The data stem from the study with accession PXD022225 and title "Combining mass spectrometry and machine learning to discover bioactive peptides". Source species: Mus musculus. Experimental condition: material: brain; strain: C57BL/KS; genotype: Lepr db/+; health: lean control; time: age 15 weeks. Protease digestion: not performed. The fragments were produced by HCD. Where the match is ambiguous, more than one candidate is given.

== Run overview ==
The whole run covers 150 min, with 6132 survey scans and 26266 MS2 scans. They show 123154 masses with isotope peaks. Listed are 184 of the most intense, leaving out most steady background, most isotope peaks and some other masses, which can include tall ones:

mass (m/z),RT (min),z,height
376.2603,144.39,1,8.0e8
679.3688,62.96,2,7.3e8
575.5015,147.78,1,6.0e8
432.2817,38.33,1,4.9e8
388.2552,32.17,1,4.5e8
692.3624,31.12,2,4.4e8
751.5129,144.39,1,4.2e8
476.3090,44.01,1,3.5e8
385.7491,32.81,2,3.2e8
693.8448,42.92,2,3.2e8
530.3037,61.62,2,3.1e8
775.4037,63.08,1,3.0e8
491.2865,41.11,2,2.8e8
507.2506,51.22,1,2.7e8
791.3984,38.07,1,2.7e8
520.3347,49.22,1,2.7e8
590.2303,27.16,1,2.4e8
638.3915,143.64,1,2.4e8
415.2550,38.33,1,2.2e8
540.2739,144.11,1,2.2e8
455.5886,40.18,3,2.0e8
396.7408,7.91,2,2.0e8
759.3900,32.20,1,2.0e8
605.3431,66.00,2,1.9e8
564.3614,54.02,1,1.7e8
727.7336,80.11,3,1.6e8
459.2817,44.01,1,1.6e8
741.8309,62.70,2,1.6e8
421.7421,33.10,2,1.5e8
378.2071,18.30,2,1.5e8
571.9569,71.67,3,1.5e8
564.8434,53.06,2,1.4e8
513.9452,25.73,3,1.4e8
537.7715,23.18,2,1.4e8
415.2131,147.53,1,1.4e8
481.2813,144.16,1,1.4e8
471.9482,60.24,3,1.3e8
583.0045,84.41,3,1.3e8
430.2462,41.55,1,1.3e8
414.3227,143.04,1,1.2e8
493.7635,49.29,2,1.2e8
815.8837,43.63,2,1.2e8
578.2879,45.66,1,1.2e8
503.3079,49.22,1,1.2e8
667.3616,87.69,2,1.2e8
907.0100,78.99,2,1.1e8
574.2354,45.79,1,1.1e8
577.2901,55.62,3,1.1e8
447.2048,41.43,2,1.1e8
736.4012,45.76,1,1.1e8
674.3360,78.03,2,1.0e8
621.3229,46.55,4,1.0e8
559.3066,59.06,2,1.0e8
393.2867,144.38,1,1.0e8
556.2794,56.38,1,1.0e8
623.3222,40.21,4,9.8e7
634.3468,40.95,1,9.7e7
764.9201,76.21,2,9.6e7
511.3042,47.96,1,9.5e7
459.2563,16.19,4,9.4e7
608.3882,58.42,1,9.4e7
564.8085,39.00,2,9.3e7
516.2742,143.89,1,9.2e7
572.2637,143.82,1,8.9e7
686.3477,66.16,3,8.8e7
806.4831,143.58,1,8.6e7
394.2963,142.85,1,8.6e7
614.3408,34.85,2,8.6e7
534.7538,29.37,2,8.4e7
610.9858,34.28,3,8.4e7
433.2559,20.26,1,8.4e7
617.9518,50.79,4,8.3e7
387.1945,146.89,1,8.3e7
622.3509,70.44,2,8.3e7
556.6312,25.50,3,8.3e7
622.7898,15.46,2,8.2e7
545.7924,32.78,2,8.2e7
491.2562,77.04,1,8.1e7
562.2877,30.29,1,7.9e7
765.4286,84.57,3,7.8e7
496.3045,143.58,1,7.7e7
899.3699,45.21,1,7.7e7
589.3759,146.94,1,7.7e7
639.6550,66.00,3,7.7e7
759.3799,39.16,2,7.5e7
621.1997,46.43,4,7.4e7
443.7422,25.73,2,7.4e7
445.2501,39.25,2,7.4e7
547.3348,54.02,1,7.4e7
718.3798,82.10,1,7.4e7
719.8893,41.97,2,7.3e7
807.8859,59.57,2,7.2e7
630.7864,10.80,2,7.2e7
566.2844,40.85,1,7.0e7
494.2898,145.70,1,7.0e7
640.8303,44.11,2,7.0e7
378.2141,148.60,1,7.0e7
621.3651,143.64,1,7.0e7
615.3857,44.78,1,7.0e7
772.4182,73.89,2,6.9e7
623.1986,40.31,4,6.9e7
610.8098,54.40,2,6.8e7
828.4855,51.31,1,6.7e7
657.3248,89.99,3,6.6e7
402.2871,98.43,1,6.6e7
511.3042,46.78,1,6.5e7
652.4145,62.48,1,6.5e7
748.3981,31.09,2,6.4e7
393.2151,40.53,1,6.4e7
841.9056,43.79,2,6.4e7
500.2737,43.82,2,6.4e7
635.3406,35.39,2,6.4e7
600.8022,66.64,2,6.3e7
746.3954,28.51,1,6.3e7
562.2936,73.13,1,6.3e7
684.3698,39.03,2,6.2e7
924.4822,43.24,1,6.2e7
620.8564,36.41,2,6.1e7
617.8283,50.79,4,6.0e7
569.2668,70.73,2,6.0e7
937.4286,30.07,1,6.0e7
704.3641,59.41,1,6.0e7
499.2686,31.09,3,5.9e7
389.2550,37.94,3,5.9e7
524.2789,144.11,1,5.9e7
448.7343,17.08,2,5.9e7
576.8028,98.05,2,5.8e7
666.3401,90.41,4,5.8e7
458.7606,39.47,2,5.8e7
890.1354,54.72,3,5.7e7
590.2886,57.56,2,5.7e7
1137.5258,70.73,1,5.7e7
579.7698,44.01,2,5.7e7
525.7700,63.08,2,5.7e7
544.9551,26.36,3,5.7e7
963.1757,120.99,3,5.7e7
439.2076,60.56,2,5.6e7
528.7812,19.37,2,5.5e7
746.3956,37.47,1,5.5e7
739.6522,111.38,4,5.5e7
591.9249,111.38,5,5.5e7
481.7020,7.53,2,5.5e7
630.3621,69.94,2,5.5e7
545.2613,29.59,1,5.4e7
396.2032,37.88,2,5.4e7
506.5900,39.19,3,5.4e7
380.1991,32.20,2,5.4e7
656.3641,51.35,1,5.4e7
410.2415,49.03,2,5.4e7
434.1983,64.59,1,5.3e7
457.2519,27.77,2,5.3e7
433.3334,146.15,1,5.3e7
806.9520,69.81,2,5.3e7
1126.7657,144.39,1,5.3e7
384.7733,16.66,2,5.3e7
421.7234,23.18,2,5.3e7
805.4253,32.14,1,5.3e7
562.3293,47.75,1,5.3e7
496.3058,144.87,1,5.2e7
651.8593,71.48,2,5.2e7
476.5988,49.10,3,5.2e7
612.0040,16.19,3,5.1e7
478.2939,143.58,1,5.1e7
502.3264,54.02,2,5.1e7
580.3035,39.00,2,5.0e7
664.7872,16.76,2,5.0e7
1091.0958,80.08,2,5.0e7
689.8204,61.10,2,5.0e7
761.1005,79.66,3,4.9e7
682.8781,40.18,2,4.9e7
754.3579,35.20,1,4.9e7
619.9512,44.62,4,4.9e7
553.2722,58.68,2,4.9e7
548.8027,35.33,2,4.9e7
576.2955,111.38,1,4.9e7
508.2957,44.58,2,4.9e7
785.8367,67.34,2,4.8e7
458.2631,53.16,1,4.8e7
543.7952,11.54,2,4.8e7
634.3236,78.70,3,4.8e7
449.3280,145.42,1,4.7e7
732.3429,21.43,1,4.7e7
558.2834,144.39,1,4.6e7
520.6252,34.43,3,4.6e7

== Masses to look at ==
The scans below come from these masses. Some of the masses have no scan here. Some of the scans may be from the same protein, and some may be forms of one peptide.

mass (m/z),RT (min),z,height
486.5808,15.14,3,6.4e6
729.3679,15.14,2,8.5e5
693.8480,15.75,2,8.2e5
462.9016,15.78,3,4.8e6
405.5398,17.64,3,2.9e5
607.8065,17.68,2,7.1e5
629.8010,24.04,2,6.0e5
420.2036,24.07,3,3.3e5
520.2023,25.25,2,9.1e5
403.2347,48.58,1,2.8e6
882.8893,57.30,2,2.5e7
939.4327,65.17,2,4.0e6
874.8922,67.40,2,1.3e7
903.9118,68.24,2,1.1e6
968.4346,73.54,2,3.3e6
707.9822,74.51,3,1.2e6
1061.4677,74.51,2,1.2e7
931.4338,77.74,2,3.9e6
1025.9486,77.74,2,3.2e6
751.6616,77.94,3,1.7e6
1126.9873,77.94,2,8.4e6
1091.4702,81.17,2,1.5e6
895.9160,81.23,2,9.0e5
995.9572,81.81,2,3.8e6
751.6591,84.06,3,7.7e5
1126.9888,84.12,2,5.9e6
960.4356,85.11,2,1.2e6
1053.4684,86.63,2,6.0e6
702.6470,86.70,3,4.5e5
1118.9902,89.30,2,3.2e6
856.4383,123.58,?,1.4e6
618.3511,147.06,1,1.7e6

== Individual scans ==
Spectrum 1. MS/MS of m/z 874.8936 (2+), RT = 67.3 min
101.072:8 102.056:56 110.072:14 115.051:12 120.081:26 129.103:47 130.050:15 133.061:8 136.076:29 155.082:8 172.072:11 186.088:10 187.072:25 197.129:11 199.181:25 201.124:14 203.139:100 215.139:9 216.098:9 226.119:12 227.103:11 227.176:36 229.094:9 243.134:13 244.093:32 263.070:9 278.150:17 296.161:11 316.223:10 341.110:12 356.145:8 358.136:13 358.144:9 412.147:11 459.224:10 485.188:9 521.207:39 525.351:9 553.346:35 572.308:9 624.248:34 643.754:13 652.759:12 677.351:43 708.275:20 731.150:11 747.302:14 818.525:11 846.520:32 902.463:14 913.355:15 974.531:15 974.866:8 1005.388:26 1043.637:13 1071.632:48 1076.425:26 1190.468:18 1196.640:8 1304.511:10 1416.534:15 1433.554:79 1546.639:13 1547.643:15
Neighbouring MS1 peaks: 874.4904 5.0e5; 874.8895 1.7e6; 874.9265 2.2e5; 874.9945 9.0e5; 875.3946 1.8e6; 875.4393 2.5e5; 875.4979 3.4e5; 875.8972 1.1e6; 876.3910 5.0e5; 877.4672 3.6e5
Likeliest peptide: YPMEPEEEANGGEILA
Est. probability: 99%
Alternative assignments: n/a
Protein: Proenkephalin-A (Penk, P22005)
Assigned peaks: 102.06 (immonium E), 136.08 (immonium Y), 203.14 (y2), 229.09 (int NGG), 244.09 (int GGE), 316.22 (y3), 356.15 (int EPE), 358.14 (int NGGE), 358.14 (int PME), 485.19 (int EPEE), 521.21 (b4), 747.30 (b6), 1005.39 (b8), 1076.43 (b9), 1190.47 (b10), 1304.51 (b12), 1416.53 (b13-17), 1433.55 (b13), 1546.64 (b14), 1547.64 (b14+i)

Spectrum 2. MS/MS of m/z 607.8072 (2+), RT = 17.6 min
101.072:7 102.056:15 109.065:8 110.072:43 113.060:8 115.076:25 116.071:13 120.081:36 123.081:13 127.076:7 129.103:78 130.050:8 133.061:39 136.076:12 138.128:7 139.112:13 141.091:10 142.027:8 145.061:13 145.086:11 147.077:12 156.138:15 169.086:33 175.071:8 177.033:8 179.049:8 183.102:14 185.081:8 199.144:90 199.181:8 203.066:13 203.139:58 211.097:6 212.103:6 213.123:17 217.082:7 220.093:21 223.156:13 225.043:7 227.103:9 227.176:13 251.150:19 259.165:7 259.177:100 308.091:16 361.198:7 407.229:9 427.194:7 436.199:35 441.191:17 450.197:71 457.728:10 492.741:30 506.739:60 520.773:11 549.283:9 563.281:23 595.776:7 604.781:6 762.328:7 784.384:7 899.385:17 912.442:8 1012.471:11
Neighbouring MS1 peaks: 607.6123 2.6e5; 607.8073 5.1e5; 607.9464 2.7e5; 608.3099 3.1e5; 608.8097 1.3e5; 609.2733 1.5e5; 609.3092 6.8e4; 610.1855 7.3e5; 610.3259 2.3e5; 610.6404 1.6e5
Likeliest peptide: SSKQDESHLLA
Est. probability: 99%
Alternative assignments: n/a
Protein: Proenkephalin-A (Penk, P22005)
Assigned peaks: 101.07 (immonium Q), 102.06 (immonium E), 110.07 (immonium H), 147.08 (a2), 175.07 (b2), 203.14 (y2), 441.19 (b8-18^2), 450.20 (b8^2), 506.74 (b9^2), 520.77 (y9^2), 563.28 (b10^2), 762.33 (b7), 784.38 (y7), 899.39 (b8), 912.44 (y8), 1012.47 (b9)

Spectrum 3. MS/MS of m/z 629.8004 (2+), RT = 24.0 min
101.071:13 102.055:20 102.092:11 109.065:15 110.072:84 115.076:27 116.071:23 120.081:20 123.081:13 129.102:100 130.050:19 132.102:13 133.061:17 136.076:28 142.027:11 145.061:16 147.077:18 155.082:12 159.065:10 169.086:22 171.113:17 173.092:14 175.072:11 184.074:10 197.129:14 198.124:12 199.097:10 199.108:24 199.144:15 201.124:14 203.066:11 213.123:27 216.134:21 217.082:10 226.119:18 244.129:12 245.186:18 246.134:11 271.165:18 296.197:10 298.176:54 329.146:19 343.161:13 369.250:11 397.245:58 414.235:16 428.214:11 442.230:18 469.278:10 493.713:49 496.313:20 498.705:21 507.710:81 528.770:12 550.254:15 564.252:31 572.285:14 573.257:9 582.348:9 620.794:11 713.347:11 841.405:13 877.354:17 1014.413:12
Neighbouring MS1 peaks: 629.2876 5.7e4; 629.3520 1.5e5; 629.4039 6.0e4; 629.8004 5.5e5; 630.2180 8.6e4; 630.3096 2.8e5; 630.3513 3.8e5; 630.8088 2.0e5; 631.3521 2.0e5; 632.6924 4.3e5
Likeliest peptide: DSSKQDESHLL
Est. probability: 99%
Alternative assignments: n/a
Protein: Proenkephalin-A (Penk, P22005)
Assigned peaks: 101.07 (immonium Q), 102.06 (immonium E), 110.07 (immonium H), 132.10 (y1), 175.07 (a2), 203.07 (b2), 245.19 (y2), 469.28 (y4), 498.71 (b9-18^2), 507.71 (b9^2), 528.77 (y9^2), 564.25 (b10^2), 572.29 (y10^2), 620.79 (parent-18^2), 713.35 (y6), 841.41 (y7), 877.35 (b8), 1014.41 (b9)

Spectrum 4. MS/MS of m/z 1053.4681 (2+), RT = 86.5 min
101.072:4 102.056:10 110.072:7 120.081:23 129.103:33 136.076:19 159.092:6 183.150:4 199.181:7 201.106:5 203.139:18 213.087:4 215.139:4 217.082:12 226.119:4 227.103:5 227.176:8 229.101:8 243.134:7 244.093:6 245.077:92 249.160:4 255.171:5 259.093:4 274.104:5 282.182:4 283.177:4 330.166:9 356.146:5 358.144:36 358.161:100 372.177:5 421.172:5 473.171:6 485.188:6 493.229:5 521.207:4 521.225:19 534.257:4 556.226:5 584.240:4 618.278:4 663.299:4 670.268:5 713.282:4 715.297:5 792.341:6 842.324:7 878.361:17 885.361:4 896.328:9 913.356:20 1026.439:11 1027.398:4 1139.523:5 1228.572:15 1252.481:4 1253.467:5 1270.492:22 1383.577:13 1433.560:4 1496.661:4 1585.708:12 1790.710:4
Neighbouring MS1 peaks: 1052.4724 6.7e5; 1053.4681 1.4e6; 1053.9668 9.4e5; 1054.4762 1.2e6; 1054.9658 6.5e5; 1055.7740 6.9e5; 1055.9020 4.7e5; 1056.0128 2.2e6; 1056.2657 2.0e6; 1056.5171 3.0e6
Compared with scan 1, this peptide measures about 357.15 Da heavier. Recurring here: scan 1's y2. Moved by the same mass: that scan's b4 to 878.36 (b7 here), b13 to 1790.71 (b16 here).
Likeliest peptide: DELYPMEPEEEANGGEILA
Est. probability: 90%
Alternative assignments: n/a
Protein: Proenkephalin-A (Penk, P22005)
Assigned peaks: 102.06 (immonium E), 136.08 (immonium Y), 199.18 (int IL-28), 201.11 (int PM-28), 203.14 (y2), 215.14 (int EL-28), 217.08 (a2), 227.10 (int EP), 227.18 (int IL), 229.10 (int PM), 243.13 (int EL), 244.09 (int GGE), 245.08 (b2), 259.09 (int EE), 330.17 (a3), 356.15 (int EPE), 358.14 (int PME), 358.16 (b3), 485.19 (int EPEE), 493.23 (a4), 521.21 (int YPME), 521.23 (b4), 556.23 (int PEEEA), 584.24 (int PMEPE), 618.28 (b5), 670.27 (int PEEEAN), 713.28 (int PMEPEE), 878.36 (b7), 1228.57 (y12), 1585.71 (y15), 1790.71 (b16)

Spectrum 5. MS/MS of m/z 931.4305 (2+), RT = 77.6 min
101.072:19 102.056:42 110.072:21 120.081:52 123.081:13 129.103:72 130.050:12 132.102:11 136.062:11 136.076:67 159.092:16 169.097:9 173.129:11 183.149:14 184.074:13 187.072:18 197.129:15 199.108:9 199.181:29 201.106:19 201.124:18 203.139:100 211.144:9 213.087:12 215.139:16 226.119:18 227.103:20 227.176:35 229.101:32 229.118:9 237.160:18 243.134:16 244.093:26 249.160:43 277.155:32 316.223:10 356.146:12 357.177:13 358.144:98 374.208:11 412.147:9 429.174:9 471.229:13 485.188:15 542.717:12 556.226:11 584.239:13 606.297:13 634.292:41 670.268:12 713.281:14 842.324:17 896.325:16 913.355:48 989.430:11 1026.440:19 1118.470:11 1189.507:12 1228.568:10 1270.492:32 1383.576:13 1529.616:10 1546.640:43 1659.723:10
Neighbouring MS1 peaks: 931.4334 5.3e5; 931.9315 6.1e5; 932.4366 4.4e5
Compared with scan 1, this peptide measures about 113.07 Da heavier. Recurring here: scan 1's y2 and y3. Shifted by that mass: scan 1's b4 to 634.29 (b5 here), b8 to 1118.47 (b9 here), b9 to 1189.51 (b10 here), b13 to 1546.64 (b14 here), b14 to 1659.72 (b15 here).
Likeliest peptide: LYPMEPEEEANGGEILA
Est. probability: 99%
Alternative assignments: n/a
Protein: Proenkephalin-A (Penk, P22005)
Assigned peaks: 102.06 (immonium E), 136.08 (immonium Y), 203.14 (y2), 244.09 (int GGE), 249.16 (a2), 277.16 (b2), 316.22 (y3), 356.15 (int EPE), 357.18 (int GGEI), 358.14 (int PME), 374.21 (b3), 485.19 (int EPEE), 556.23 (int PEEEA), 584.24 (int PMEPE), 606.30 (a5), 634.29 (b5), 670.27 (int PEEEAN), 713.28 (int PMEPEE), 989.43 (b8), 1118.47 (b9), 1189.51 (b10), 1228.57 (y12), 1529.62 (b14-17), 1546.64 (b14), 1659.72 (b15)

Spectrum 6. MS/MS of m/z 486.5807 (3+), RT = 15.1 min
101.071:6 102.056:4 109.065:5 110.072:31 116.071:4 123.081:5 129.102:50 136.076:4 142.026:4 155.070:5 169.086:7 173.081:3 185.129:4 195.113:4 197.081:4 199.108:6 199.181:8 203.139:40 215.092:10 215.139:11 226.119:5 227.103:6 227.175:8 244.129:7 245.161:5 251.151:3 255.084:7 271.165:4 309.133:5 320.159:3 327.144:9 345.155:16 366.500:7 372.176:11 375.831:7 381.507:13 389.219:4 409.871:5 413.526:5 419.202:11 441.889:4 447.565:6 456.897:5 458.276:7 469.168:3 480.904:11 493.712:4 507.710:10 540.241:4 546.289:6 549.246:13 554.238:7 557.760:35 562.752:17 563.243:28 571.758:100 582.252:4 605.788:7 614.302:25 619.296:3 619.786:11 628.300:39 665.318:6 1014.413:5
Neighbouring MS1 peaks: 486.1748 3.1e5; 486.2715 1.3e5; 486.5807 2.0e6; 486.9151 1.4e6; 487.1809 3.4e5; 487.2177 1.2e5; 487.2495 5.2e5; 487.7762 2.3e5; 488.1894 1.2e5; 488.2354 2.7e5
Compared with scan 2, this peptide measures about 243.12 Da heavier. Shared peaks include that scan's y2. Moved by the same mass, divided by the ion's charge: that scan's b8^2 to 571.76 (b10^2 here), b9^2 to 628.30 (b11^2 here).
Likeliest peptide: KDSSKQDESHLLA
Est. probability: 90%
Alternative assignments: n/a
Protein: Proenkephalin-A (Penk, P22005)
Assigned peaks: 101.07 (immonium Q), 102.06 (immonium E), 110.07 (immonium H), 185.13 (y2-18), 199.18 (int LL-28), 203.14 (y2), 226.12 (b2-18), 227.10 (b2-17), 227.18 (int LL), 244.13 (b2), 251.15 (int HL), 469.17 (int DESH), 480.90 (parent-17^3), 546.29 (b5), 562.75 (b10-18^2), 563.24 (b10-17^2), 571.76 (b10^2), 619.30 (b11-18^2), 619.79 (b11-17^2), 628.30 (b11^2), 665.32 (y12^2)

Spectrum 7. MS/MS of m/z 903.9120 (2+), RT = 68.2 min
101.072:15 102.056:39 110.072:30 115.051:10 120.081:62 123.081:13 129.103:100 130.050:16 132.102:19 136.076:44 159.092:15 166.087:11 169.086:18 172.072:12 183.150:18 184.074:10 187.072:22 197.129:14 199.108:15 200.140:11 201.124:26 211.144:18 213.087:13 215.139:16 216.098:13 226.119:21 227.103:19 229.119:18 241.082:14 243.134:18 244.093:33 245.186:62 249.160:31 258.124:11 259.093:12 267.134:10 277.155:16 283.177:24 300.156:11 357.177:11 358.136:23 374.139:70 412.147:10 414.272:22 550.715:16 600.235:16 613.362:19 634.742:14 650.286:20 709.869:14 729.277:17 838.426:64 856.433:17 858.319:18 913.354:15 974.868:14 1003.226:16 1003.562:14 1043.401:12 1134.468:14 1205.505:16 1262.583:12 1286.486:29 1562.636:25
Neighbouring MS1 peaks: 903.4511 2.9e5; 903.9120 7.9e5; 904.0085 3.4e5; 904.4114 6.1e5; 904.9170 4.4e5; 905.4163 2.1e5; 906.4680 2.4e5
Likeliest peptide: LYPM[Oxidation]EPEEEANGGEIL
Est. probability: 90%
Alternative assignments: n/a
Protein: Proenkephalin-A (Penk, P22005)
Assigned peaks: 102.06 (immonium E), 132.10 (y1), 136.08 (immonium Y), 245.19 (y2), 249.16 (a2), 277.16 (b2), 650.29 (b5), 1134.47 (b9), 1205.51 (b10), 1562.64 (b14)

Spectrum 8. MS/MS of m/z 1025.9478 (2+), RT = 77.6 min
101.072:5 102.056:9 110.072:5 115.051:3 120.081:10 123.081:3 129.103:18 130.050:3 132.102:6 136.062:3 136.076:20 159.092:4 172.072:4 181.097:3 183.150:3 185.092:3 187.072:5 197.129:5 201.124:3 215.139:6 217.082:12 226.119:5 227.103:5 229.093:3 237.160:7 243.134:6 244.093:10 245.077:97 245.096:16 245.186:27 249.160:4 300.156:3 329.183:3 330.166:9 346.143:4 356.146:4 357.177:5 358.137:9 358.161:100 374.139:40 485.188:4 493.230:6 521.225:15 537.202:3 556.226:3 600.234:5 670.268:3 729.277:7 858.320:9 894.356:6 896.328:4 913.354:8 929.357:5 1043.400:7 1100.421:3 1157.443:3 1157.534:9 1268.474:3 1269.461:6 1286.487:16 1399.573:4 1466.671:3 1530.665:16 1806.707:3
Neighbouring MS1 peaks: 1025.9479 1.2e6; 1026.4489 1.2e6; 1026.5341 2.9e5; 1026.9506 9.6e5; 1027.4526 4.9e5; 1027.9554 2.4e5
Against scan 7, this peptide measures about 244.07 Da heavier. Shared peaks include scan 7's y1 and y2. Shifted by that mass: that scan's b2 to 521.23 (b4 here), b5 to 894.36 (b7 here), b14 to 1806.71 (b16 here).
Likeliest peptide: DELYPM[Oxidation]EPEEEANGGEIL
Est. probability: 90%
Alternative assignments: n/a
Protein: Proenkephalin-A (Penk, P22005)
Assigned peaks: 102.06 (immonium E), 115.05 (int GG), 132.10 (y1), 136.08 (immonium Y), 172.07 (int NG), 187.07 (int GE), 215.14 (int EL-28), 217.08 (a2), 227.10 (int EP), 229.09 (int NGG), 243.13 (int EL), 244.09 (int GGE), 245.08 (b2), 245.10 (int PM[Oxidation]), 245.19 (y2), 300.16 (int GEI), 330.17 (a3), 356.15 (int EPE), 357.18 (int GGEI), 358.14 (int NGGE), 358.16 (b3), 374.14 (int PM[Oxidation]E), 485.19 (int EPEE), 493.23 (a4), 521.23 (b4), 537.20 (int YPM[Oxidation]E), 556.23 (int PEEEA), 600.23 (int PM[Oxidation]EPE), 670.27 (int PEEEAN), 729.28 (int PM[Oxidation]EPEE), 894.36 (b7), 1157.53 (y11), 1466.67 (y14-64), 1530.67 (y14), 1806.71 (b16)

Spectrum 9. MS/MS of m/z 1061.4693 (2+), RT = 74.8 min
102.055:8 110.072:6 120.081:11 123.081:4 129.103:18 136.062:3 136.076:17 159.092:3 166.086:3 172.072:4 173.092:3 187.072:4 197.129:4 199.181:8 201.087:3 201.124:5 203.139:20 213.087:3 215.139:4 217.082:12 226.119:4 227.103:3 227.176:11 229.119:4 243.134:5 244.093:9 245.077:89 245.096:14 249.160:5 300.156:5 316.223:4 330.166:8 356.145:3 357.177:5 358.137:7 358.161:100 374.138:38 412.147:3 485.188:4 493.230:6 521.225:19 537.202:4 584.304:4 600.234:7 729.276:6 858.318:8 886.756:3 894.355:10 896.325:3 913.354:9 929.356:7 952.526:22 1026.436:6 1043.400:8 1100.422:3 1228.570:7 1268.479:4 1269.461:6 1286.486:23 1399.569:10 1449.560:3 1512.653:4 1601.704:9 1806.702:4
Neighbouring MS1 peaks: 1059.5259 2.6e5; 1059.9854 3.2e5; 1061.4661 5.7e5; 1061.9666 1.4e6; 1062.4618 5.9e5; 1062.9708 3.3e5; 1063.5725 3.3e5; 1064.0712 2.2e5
Compared with scan 4, the neutral mass is about 16.00 Da heavier. Shared peaks include that scan's b2, b3, b4, y2 and y12. Shifted by that mass: that scan's b7 to 894.36, b16 to 1806.70, y15 to 1601.70.
Likeliest peptide: DELYPM[Oxidation]EPEEEANGGEILA
Est. probability: 90%
Alternative assignments: n/a
Protein: Proenkephalin-A (Penk, P22005)
Assigned peaks: 102.06 (immonium E), 136.08 (immonium Y), 172.07 (int NG), 173.09 (int EA-28), 187.07 (int GE), 199.18 (int IL-28), 201.09 (int EA), 203.14 (y2), 215.14 (int EL-28), 217.08 (a2), 227.10 (int EP), 227.18 (int IL), 243.13 (int EL), 244.09 (int GGE), 245.08 (b2), 245.10 (int PM[Oxidation]), 300.16 (int GEI), 316.22 (y3), 330.17 (a3), 356.15 (int EPE), 357.18 (int GGEI), 358.14 (int NGGE), 358.16 (b3), 374.14 (int PM[Oxidation]E), 485.19 (int EPEE), 493.23 (a4), 521.23 (b4), 537.20 (int YPM[Oxidation]E), 600.23 (int PM[Oxidation]EPE), 729.28 (int PM[Oxidation]EPEE), 894.36 (b7), 1228.57 (y12), 1601.70 (y15), 1806.70 (b16)

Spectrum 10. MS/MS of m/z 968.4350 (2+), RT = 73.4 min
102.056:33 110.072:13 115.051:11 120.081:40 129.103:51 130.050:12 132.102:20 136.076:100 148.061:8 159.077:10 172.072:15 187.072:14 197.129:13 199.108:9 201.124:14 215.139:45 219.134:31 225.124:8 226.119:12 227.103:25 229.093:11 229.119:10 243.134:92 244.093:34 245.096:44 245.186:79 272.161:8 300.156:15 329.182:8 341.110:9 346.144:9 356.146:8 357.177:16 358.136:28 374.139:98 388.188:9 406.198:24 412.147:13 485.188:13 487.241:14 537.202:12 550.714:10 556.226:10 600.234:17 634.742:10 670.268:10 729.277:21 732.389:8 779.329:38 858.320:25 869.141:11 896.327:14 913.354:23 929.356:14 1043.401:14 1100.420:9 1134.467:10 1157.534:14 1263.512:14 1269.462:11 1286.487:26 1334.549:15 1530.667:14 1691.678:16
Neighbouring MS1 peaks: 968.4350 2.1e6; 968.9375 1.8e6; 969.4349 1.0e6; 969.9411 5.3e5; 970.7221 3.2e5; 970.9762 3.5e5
Compared with scan 8, this peptide measures about 115.03 Da lighter. Shared peaks include that scan's y1, y2, y11 and y14. Shifted by that mass: that scan's b3 to 243.13 (b2 here), b4 to 406.20 (b3 here), b7 to 779.33 (b6 here), b16 to 1691.68 (b15 here).
Likeliest peptide: ELYPM[Oxidation]EPEEEANGGEIL
Est. probability: 99%
Alternative assignments: n/a
Protein: Proenkephalin-A (Penk, P22005)
Assigned peaks: 102.06 (a1), 132.10 (y1), 136.08 (immonium Y), 215.14 (a2), 225.12 (b2-18), 229.09 (int NGG), 243.13 (b2), 244.09 (int GGE), 245.19 (y2), 300.16 (int GEI), 356.15 (int EPE), 357.18 (int GGEI), 358.14 (int NGGE), 374.14 (int PM[Oxidation]E), 388.19 (b3-18), 406.20 (b3), 485.19 (int EPEE), 537.20 (int YPM[Oxidation]E), 556.23 (int PEEEA), 600.23 (int PM[Oxidation]EPE), 670.27 (int PEEEAN), 729.28 (int PM[Oxidation]EPEE), 779.33 (b6), 1134.47 (b9), 1157.53 (y11), 1263.51 (b10), 1334.55 (b11), 1530.67 (y14), 1691.68 (b15)

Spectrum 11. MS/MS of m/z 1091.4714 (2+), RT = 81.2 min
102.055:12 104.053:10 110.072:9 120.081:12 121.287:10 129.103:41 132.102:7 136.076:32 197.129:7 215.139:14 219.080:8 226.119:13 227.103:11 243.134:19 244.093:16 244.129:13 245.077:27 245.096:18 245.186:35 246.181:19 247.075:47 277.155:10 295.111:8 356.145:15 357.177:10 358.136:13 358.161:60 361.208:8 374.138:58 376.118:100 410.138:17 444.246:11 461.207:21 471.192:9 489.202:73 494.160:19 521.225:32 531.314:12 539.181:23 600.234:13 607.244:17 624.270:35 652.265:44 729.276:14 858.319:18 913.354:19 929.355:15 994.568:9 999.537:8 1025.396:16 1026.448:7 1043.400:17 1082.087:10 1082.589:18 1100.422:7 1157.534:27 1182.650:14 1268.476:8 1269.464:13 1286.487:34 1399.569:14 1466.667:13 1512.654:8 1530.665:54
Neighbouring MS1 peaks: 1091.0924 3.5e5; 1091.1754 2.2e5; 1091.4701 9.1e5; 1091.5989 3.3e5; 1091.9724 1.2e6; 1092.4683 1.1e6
Compared with scan 8, this peptide measures about 131.05 Da heavier. Shared peaks include that scan's y1, y2, y11 and y14. Moved by the same mass: that scan's b2 to 376.12 (b3 here), b3 to 489.20 (b4 here), b4 to 652.27 (b5 here), b7 to 1025.40 (b8 here).
Likeliest peptide: MDELYPM[Oxidation]EPEEEANGGEIL
Est. probability: 90%
Alternative assignments: n/a
Protein: Proenkephalin-A (Penk, P22005)
Assigned peaks: 102.06 (immonium E), 104.05 (immonium M), 132.10 (y1), 136.08 (immonium Y), 219.08 (a2), 244.09 (int GGE), 245.19 (y2), 247.08 (b2), 356.15 (int EPE), 357.18 (int GGEI), 358.14 (int NGGE), 358.16 (int DEL), 374.14 (int PM[Oxidation]E), 376.12 (b3), 461.21 (a4), 471.19 (b4-18), 489.20 (b4), 521.23 (int DELY), 600.23 (int PM[Oxidation]EPE), 624.27 (a5), 652.27 (b5), 729.28 (int PM[Oxidation]EPEE), 1025.40 (b8), 1157.53 (y11), 1466.67 (y14-64), 1512.65 (y14-18), 1530.67 (y14)
Probably mixed in: RPTLNELGISTPEELGLDKV, 2+, precursor 1091.10. Ions: 246.18 (y2), 361.21 (y3), 531.31 (y5), 994.57 (b9), 999.54 (y9), 1182.65 (b11)

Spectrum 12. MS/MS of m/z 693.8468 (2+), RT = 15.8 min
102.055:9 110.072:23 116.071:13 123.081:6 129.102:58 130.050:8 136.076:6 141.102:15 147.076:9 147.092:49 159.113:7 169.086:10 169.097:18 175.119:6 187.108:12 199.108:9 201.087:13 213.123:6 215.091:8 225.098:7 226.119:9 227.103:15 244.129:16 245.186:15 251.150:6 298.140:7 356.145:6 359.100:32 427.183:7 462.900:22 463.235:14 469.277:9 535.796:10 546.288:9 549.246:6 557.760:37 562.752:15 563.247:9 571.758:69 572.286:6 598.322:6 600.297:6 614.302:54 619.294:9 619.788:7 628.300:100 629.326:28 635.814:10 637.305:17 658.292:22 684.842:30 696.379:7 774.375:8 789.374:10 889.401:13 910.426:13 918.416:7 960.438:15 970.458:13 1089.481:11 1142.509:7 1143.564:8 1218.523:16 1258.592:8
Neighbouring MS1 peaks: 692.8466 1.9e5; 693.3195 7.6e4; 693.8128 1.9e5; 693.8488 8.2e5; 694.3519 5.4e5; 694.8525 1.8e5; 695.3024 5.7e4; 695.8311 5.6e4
Against scan 6, this peptide measures about 71.04 Da lighter. The peaks in common include that scan's b2, b5, b10^2 and b11^2.
Likeliest peptide: KDSSKQDESHLL
Est. probability: 99%
Alternative assignments: n/a
Protein: Proenkephalin-A (Penk, P22005)
Assigned peaks: 102.06 (immonium E), 110.07 (immonium H), 226.12 (b2-18), 227.10 (b2-17), 244.13 (b2), 245.19 (y2), 469.28 (y4), 546.29 (b5), 562.75 (b10-18^2), 563.25 (b10-17^2), 571.76 (b10^2), 572.29 (y10^2), 598.32 (y5), 619.29 (b11-18^2), 619.79 (b11-17^2), 628.30 (b11^2), 684.84 (parent-18^2), 789.37 (b7), 918.42 (b8), 1142.51 (b10), 1143.56 (y10), 1258.59 (y11)

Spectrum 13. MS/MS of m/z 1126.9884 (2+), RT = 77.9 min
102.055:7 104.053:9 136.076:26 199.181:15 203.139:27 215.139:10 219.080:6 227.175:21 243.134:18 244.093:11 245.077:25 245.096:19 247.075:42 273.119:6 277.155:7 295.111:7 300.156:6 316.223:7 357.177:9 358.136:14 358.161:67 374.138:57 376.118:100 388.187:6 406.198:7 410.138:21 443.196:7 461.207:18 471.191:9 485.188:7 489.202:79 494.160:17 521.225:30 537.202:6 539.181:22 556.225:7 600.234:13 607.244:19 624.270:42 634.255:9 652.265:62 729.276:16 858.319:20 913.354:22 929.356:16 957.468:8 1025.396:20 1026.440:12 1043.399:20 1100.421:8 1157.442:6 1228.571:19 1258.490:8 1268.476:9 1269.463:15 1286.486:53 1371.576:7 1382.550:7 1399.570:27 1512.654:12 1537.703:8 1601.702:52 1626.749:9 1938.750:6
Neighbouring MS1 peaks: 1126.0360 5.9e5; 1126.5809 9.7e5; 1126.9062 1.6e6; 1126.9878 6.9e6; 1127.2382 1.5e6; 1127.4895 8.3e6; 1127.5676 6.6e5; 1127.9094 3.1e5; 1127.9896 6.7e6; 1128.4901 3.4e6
Against scan 11, this peptide measures about 71.03 Da heavier. Shared peaks include that scan's b2, b3, b4, b5 and b8. Moved by the same mass: scan 11's y1 to 203.14 (y2 here), y2 to 316.22 (y3 here), y11 to 1228.57 (y12 here), y14 to 1601.70 (y15 here).
Likeliest peptide: MDELYPM[Oxidation]EPEEEANGGEILA
Est. probability: 90%
Alternative assignments: n/a
Protein: Proenkephalin-A (Penk, P22005)
Assigned peaks: 102.06 (immonium E), 104.05 (immonium M), 136.08 (immonium Y), 203.14 (y2), 219.08 (a2), 244.09 (int GGE), 247.08 (b2), 300.16 (int GEI), 316.22 (y3), 357.18 (int GGEI), 358.14 (int NGGE), 358.16 (int DEL), 374.14 (int PM[Oxidation]E), 376.12 (b3), 388.19 (int ELY-18), 406.20 (int ELY), 461.21 (a4), 471.19 (b4-18), 485.19 (int EPEE), 489.20 (b4), 521.23 (int DELY), 537.20 (int YPM[Oxidation]E), 556.23 (int PEEEA), 600.23 (int PM[Oxidation]EPE), 624.27 (a5), 634.26 (b5-18), 652.27 (b5), 729.28 (int PM[Oxidation]EPEE), 1025.40 (b8), 1228.57 (y12), 1537.70 (y15-64), 1601.70 (y15)

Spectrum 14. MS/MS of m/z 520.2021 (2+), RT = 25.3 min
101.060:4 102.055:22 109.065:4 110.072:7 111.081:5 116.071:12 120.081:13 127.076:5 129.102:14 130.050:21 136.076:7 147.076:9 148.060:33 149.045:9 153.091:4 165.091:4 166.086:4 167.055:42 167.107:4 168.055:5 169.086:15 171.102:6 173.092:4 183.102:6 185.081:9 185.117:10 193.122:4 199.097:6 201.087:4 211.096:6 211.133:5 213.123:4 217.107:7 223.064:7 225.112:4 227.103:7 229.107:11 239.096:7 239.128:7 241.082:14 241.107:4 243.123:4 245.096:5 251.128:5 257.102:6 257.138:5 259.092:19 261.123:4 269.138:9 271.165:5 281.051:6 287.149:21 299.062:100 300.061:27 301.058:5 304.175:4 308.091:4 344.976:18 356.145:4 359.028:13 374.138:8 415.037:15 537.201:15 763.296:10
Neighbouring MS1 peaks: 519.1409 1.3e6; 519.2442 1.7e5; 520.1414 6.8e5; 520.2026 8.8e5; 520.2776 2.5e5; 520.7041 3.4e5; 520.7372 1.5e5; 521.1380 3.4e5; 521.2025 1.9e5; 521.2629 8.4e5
Likeliest peptide: YPM[Oxidation]EPEEE
Est. probability: 75%
Alternative assignments: n/a
Protein: Proenkephalin-A (Penk, P22005), if the peptide is right
Assigned peaks: 102.06 (immonium E), 130.05 (y1-18), 136.08 (immonium Y), 148.06 (y1), 259.09 (y2-18), 261.12 (b2), 537.20 (b4), 763.30 (b6)

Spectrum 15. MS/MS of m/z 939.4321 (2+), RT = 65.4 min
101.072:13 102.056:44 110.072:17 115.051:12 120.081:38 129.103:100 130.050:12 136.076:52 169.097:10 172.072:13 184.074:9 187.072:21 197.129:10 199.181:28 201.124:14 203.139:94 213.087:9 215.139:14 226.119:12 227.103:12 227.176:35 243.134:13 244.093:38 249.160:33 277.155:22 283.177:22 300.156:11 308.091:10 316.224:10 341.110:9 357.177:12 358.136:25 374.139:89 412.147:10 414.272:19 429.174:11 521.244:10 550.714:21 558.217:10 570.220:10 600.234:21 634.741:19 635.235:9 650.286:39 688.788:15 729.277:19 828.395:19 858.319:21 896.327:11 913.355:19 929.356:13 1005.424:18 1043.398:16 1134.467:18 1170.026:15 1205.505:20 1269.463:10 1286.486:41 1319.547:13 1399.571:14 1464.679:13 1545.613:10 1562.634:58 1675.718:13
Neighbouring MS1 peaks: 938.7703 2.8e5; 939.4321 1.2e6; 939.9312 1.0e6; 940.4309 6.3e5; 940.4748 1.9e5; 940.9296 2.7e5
Compared with scan 5, the neutral mass is about 16.00 Da heavier. Recurring here: that scan's b2, y2 and y3. Moved by the same mass: scan 5's b5 to 650.29, b8 to 1005.42, b9 to 1134.47, b10 to 1205.51, b14 to 1562.63.
Likeliest peptide: LYPM[Oxidation]EPEEEANGGEILA
Est. probability: 99%
Alternative assignments: n/a
Protein: Proenkephalin-A (Penk, P22005)
Assigned peaks: 102.06 (immonium E), 136.08 (immonium Y), 203.14 (y2), 244.09 (int GGE), 249.16 (a2), 277.16 (b2), 300.16 (int GEI), 316.22 (y3), 357.18 (int GGEI), 358.14 (int NGGE), 374.14 (int PM[Oxidation]E), 521.24 (b4), 600.23 (int PM[Oxidation]EPE), 650.29 (b5), 729.28 (int PM[Oxidation]EPEE), 1005.42 (b8), 1134.47 (b9), 1205.51 (b10), 1319.55 (b11), 1545.61 (b14-17), 1562.63 (b14), 1675.72 (b15)

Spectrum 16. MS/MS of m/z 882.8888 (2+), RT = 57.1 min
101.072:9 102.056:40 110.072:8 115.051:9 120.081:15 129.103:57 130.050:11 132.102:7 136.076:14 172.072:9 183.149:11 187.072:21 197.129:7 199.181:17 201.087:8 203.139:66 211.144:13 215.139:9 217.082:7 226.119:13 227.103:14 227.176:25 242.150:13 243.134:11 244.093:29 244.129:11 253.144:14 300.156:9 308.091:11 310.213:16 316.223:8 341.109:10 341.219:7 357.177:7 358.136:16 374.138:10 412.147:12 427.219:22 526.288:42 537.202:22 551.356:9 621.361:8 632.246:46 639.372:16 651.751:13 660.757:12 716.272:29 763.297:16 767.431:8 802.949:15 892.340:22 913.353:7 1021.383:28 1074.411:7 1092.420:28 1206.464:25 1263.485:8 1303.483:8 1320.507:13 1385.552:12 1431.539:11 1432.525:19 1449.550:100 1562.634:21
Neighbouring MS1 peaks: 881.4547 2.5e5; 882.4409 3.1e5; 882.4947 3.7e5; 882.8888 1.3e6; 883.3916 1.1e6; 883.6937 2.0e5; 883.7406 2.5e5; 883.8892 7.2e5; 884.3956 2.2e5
Relative to scan 1, the neutral mass is about 15.99 Da heavier. Shared peaks include that scan's y2 and y3. Shifted by that mass: scan 1's b4 to 537.20, b6 to 763.30, b8 to 1021.38, b9 to 1092.42, b10 to 1206.46.
Likeliest peptide: YPM[Oxidation]EPEEEANGGEILA
Est. probability: 95%
Alternative assignments: n/a
Protein: Proenkephalin-A (Penk, P22005)
Assigned peaks: 102.06 (immonium E), 136.08 (immonium Y), 203.14 (y2), 244.09 (int GGE), 300.16 (int GEI), 316.22 (y3), 357.18 (int GGEI), 358.14 (int NGGE), 374.14 (int PM[Oxidation]E), 537.20 (b4), 763.30 (b6), 892.34 (b7), 1021.38 (b8), 1074.41 (b9-18), 1092.42 (b9), 1206.46 (b10), 1263.49 (b11), 1303.48 (b12-17), 1320.51 (b12), 1385.55 (b13-64), 1431.54 (b13-18), 1432.53 (b13-17), 1449.55 (b13), 1562.63 (b14)

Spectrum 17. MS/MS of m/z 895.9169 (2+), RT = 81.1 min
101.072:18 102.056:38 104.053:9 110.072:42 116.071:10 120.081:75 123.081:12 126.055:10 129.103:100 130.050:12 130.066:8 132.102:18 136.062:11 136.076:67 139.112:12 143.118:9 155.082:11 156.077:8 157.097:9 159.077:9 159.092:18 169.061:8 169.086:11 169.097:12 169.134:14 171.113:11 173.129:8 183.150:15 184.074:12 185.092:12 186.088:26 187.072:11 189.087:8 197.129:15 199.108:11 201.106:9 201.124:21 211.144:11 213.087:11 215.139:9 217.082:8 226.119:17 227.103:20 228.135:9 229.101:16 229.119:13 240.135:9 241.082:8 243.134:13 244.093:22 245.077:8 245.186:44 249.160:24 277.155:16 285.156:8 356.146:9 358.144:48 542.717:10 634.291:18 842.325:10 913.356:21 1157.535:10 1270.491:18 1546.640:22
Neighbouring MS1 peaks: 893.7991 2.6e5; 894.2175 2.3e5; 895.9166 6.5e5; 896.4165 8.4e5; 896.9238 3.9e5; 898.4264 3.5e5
Relative to scan 7, the neutral mass is about 15.99 Da lighter. Recurring here: that scan's b2, y1 and y2. Shifted by that mass: that scan's b5 to 634.29, b14 to 1546.64.
Likeliest peptide: LYPMEPEEEANGGEIL
Est. probability: 90%
Alternative assignments: n/a
Protein: Proenkephalin-A (Penk, P22005)
Assigned peaks: 102.06 (immonium E), 104.05 (immonium M), 132.10 (y1), 136.08 (immonium Y), 245.19 (y2), 249.16 (a2), 277.16 (b2), 634.29 (b5), 1157.54 (y11), 1546.64 (b14)

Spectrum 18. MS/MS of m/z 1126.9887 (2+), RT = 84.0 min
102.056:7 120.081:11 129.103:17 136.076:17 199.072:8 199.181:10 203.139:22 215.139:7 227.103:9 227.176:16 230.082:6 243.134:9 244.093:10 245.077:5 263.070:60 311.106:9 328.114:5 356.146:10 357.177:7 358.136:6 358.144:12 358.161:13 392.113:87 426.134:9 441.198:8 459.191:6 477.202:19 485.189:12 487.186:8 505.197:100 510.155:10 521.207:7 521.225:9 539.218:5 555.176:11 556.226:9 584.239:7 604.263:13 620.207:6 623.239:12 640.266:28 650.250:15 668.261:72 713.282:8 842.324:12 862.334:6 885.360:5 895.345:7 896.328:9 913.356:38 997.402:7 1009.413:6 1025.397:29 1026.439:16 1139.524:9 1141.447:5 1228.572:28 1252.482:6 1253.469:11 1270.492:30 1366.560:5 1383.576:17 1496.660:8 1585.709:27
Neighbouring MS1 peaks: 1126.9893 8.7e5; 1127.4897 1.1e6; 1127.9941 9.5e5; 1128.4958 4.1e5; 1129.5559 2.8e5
Same precursor as scan 13, but 6 min later. A modification may sit on another residue here, which would move the fragments between the two sites. Shared peaks include scan 13's b8, y2 and y12.
Likeliest peptide: M[Oxidation]DELYPMEPEEEANGGEILA
Est. probability: 90%
Alternative assignments: n/a
Protein: Proenkephalin-A (Penk, P22005)
Assigned peaks: 102.06 (immonium E), 136.08 (immonium Y), 199.07 (b2-64), 199.18 (int IL-28), 203.14 (y2), 215.14 (int EL-28), 227.10 (int EP), 227.18 (int IL), 243.13 (int EL), 244.09 (int GGE), 245.08 (int DE), 263.07 (b2), 328.11 (b3-64), 356.15 (int EPE), 357.18 (int GGEI), 358.14 (int NGGE), 358.14 (int PME), 358.16 (int DEL), 392.11 (b3), 441.20 (b4-64), 477.20 (a4), 485.19 (int EPEE), 487.19 (b4-18), 505.20 (b4), 521.21 (int YPME), 521.23 (int DELY), 556.23 (int PEEEA), 584.24 (int PMEPE), 604.26 (b5-64), 640.27 (a5), 650.25 (b5-18), 668.26 (b5), 713.28 (int PMEPEE), 997.40 (a8), 1025.40 (b8), 1228.57 (y12), 1585.71 (y15)

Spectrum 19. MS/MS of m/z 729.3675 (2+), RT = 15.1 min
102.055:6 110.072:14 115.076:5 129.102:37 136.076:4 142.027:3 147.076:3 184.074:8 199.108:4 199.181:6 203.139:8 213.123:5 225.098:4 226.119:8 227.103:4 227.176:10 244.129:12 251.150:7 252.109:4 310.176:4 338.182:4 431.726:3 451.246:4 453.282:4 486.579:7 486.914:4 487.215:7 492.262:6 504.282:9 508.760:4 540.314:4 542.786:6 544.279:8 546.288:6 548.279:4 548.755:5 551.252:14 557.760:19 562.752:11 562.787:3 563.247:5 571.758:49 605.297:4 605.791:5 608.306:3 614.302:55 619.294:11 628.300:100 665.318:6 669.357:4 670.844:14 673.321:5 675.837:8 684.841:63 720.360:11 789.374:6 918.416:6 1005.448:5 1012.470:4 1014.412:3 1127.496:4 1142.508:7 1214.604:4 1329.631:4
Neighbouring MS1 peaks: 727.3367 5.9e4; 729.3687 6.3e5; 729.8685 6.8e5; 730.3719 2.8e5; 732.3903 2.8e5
The same neutral mass as scan 6, at another charge and at about the same time. Shared peaks include that scan's b2, b5, b10^2, b11^2, y2 and y12^2.
Likeliest peptide: KDSSKQDESHLLA
Est. probability: 99%
Alternative assignments: n/a
Protein: Proenkephalin-A (Penk, P22005)
Assigned peaks: 102.06 (immonium E), 110.07 (immonium H), 199.18 (int LL-28), 203.14 (y2), 225.10 (int SH), 226.12 (b2-18), 227.10 (b2-17), 227.18 (int LL), 244.13 (b2), 251.15 (int HL), 338.18 (int SHL), 453.28 (y4), 540.31 (y5), 546.29 (b5), 562.75 (b10-18^2), 563.25 (b10-17^2), 571.76 (b10^2), 619.29 (b11-18^2), 628.30 (b11^2), 665.32 (y12^2), 669.36 (y6), 675.84 (b12-18^2), 684.84 (b12^2), 720.36 (parent-18^2), 789.37 (b7), 918.42 (b8), 1005.45 (b9), 1142.51 (b10), 1214.60 (y11), 1329.63 (y12)

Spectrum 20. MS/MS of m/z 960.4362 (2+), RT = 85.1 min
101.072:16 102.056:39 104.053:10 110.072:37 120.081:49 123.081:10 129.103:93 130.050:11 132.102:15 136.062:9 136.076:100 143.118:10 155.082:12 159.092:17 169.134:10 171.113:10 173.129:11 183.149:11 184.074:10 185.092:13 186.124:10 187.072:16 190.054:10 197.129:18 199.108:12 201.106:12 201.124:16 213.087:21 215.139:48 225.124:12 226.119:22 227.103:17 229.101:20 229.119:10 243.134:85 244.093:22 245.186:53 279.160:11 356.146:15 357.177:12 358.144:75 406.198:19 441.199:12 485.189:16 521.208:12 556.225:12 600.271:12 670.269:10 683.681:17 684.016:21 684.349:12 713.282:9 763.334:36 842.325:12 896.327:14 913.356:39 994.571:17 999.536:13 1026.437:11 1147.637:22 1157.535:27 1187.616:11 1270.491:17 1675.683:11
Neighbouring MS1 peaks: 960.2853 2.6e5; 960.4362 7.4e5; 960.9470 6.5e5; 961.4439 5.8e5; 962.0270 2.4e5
Relative to scan 10, the neutral mass is about 16.00 Da lighter. Shared peaks include that scan's b2, b3, y1, y2 and y11. Shifted by that mass: scan 10's b6 to 763.33, b15 to 1675.68.
Likeliest peptide: ELYPMEPEEEANGGEIL
Est. probability: 90%
Alternative assignments: n/a
Protein: Proenkephalin-A (Penk, P22005)
Assigned peaks: 102.06 (a1), 104.05 (immonium M), 132.10 (y1), 136.08 (immonium Y), 215.14 (a2), 225.12 (b2-18), 243.13 (b2), 244.09 (int GGE), 245.19 (y2), 356.15 (int EPE), 357.18 (int GGEI), 358.14 (int PME), 406.20 (b3), 485.19 (int EPEE), 521.21 (int YPME), 556.23 (int PEEEA), 670.27 (int PEEEAN), 713.28 (int PMEPEE), 763.33 (b6), 1157.54 (y11), 1675.68 (b15)

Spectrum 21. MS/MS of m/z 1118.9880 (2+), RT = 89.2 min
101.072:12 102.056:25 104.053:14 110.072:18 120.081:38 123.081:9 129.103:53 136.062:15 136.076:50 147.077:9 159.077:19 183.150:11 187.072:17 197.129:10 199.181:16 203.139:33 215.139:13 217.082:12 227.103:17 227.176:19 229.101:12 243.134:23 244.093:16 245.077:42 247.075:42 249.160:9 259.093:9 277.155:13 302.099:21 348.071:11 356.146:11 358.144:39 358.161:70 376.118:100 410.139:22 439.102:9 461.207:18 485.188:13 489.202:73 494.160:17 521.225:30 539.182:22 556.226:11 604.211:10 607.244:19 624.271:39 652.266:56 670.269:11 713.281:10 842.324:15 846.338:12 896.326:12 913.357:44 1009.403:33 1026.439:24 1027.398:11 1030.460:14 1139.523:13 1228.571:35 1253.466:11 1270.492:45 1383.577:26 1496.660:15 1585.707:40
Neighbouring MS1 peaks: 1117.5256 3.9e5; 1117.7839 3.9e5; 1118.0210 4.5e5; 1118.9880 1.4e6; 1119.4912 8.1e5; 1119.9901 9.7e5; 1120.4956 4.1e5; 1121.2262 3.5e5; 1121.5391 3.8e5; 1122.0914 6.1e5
Relative to scan 13, this peptide measures about 16.00 Da lighter. Recurring here: that scan's b2, b3, b4, b5, y2 and y12. Moved by the same mass: that scan's b8 to 1009.40, y15 to 1585.71.
Likeliest peptide: MDELYPMEPEEEANGGEILA
Est. probability: 90%
Alternative assignments: n/a
Protein: Proenkephalin-A (Penk, P22005)
Assigned peaks: 102.06 (immonium E), 104.05 (immonium M), 136.08 (immonium Y), 203.14 (y2), 244.09 (int GGE), 247.08 (b2), 356.15 (int EPE), 358.14 (int PME), 358.16 (int DEL), 376.12 (b3), 461.21 (a4), 485.19 (int EPEE), 489.20 (b4), 521.23 (int DELY), 556.23 (int PEEEA), 624.27 (a5), 652.27 (b5), 670.27 (int PEEEAN), 713.28 (int PMEPEE), 1009.40 (b8), 1228.57 (y12), 1585.71 (y15)

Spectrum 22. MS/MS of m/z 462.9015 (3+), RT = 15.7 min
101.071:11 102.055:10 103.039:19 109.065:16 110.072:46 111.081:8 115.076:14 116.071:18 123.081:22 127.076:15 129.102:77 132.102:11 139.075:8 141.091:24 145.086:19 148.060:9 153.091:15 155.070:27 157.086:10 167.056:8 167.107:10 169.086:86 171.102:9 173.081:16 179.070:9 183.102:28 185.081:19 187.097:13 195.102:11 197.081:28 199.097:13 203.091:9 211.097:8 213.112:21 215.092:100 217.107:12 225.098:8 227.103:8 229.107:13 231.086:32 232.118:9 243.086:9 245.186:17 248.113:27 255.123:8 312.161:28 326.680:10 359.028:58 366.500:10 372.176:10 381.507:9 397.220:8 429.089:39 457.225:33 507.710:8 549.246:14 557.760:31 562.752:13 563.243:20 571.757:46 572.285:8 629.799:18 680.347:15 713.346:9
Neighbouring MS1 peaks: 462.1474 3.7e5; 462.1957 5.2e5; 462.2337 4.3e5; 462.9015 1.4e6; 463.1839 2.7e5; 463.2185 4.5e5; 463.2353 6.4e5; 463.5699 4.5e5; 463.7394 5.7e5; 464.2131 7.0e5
The same neutral mass as scan 12, at another charge and at about the same time. Shared peaks include that scan's b10^2, y2 and y10^2.
Likeliest peptide: KDSSKQDESHLL
Est. probability: 90%
Alternative assignments: n/a
Protein: Proenkephalin-A (Penk, P22005)
Assigned peaks: 101.07 (immonium Q), 102.06 (immonium E), 110.07 (immonium H), 132.10 (y1), 227.10 (b2-17), 245.19 (y2), 457.23 (parent-17^3), 562.75 (b10-18^2), 563.24 (b10-17^2), 571.76 (b10^2), 572.29 (y10^2), 629.80 (y11^2), 713.35 (y6)

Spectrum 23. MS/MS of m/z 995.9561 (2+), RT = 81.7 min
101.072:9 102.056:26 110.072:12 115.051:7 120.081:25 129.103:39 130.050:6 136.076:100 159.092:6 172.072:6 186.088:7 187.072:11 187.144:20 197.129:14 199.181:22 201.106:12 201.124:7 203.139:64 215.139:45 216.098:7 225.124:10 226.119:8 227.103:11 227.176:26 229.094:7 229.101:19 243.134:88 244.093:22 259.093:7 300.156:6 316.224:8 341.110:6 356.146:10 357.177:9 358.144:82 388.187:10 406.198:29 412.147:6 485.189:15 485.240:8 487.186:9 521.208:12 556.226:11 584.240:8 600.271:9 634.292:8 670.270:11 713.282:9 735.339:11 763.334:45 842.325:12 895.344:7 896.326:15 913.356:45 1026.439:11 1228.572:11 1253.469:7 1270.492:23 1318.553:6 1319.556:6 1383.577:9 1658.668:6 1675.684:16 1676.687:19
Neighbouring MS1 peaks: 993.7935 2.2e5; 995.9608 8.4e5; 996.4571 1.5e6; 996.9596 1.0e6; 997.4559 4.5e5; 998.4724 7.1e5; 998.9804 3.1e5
Relative to scan 20, the neutral mass is about 71.04 Da heavier. The peaks in common include that scan's b2, b3, b6 and b15. Moved by the same mass: scan 20's y1 to 203.14 (y2 here), y2 to 316.22 (y3 here), y11 to 1228.57 (y12 here).
Likeliest peptide: ELYPMEPEEEANGGEILA
Est. probability: 90%
Alternative assignments: n/a
Protein: Proenkephalin-A (Penk, P22005)
Assigned peaks: 102.06 (a1), 115.05 (int GG), 136.08 (immonium Y), 172.07 (int NG), 186.09 (int AN), 187.07 (int GE), 199.18 (int IL-28), 201.11 (int PM-28), 203.14 (y2), 215.14 (a2), 225.12 (b2-18), 227.10 (int EP), 227.18 (int IL), 229.09 (int NGG), 229.10 (int PM), 243.13 (b2), 244.09 (int GGE), 259.09 (int EE), 300.16 (int GEI), 316.22 (y3), 356.15 (int EPE), 357.18 (int GGEI), 358.14 (int PME), 388.19 (b3-18), 406.20 (b3), 485.19 (int EPEE), 485.24 (b4-18), 487.19 (int MEPE), 521.21 (int YPME), 556.23 (int PEEEA), 584.24 (int PMEPE), 634.29 (b5), 670.27 (int PEEEAN), 713.28 (int PMEPEE), 735.34 (a6), 763.33 (b6), 1228.57 (y12), 1318.55 (b11), 1319.56 (b11+i), 1658.67 (b15-17), 1675.68 (b15), 1676.69 (b15+i)

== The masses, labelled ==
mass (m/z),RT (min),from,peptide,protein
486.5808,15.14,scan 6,KDSSKQDESHLLA,Penk
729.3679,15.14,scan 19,KDSSKQDESHLLA,Penk
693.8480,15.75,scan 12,KDSSKQDESHLL,Penk
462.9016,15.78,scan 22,KDSSKQDESHLL,Penk
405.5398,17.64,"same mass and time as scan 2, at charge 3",SSKQDESHLLA,Penk
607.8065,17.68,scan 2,SSKQDESHLLA,Penk
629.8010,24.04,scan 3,DSSKQDESHLL,Penk
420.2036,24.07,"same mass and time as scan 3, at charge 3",DSSKQDESHLL,Penk
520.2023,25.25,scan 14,YPM[Oxidation]EPEEE (uncertain),"Penk, if the peptide is right"
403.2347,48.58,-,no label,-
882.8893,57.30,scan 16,YPM[Oxidation]EPEEEANGGEILA,Penk
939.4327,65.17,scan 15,LYPM[Oxidation]EPEEEANGGEILA,Penk
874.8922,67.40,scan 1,YPMEPEEEANGGEILA,Penk
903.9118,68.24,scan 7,LYPM[Oxidation]EPEEEANGGEIL,Penk
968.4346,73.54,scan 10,ELYPM[Oxidation]EPEEEANGGEIL,Penk
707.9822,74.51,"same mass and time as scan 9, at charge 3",DELYPM[Oxidation]EPEEEANGGEILA,Penk
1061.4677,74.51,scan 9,DELYPM[Oxidation]EPEEEANGGEILA,Penk
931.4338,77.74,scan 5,LYPMEPEEEANGGEILA,Penk
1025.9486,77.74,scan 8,DELYPM[Oxidation]EPEEEANGGEIL,Penk
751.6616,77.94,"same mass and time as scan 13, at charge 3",MDELYPM[Oxidation]EPEEEANGGEILA,Penk
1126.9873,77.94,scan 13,MDELYPM[Oxidation]EPEEEANGGEILA,Penk
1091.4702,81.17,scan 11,MDELYPM[Oxidation]EPEEEANGGEIL,Penk
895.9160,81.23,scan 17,LYPMEPEEEANGGEIL,Penk
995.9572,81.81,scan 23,ELYPMEPEEEANGGEILA,Penk
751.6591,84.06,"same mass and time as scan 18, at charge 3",M[Oxidation]DELYPMEPEEEANGGEILA,Penk
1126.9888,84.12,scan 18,M[Oxidation]DELYPMEPEEEANGGEILA,Penk
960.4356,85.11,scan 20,ELYPMEPEEEANGGEIL,Penk
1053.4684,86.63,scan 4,DELYPMEPEEEANGGEILA,Penk
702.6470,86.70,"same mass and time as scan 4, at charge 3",DELYPMEPEEEANGGEILA,Penk
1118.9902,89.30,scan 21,MDELYPMEPEEEANGGEILA,Penk
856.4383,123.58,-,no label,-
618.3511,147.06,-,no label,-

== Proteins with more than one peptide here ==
- Scans 1, 2, 3, 4, 5, 6, 7, 8, 9, 10, 11, 12, 13, 15, 16, 17, 18, 19, 20, 21, 22 and 23: 13 peptides of Proenkephalin-A (Penk, P22005). These scans cover residues 85-97 and 114-133 of its 268 residues. Scan 14 may belong here too.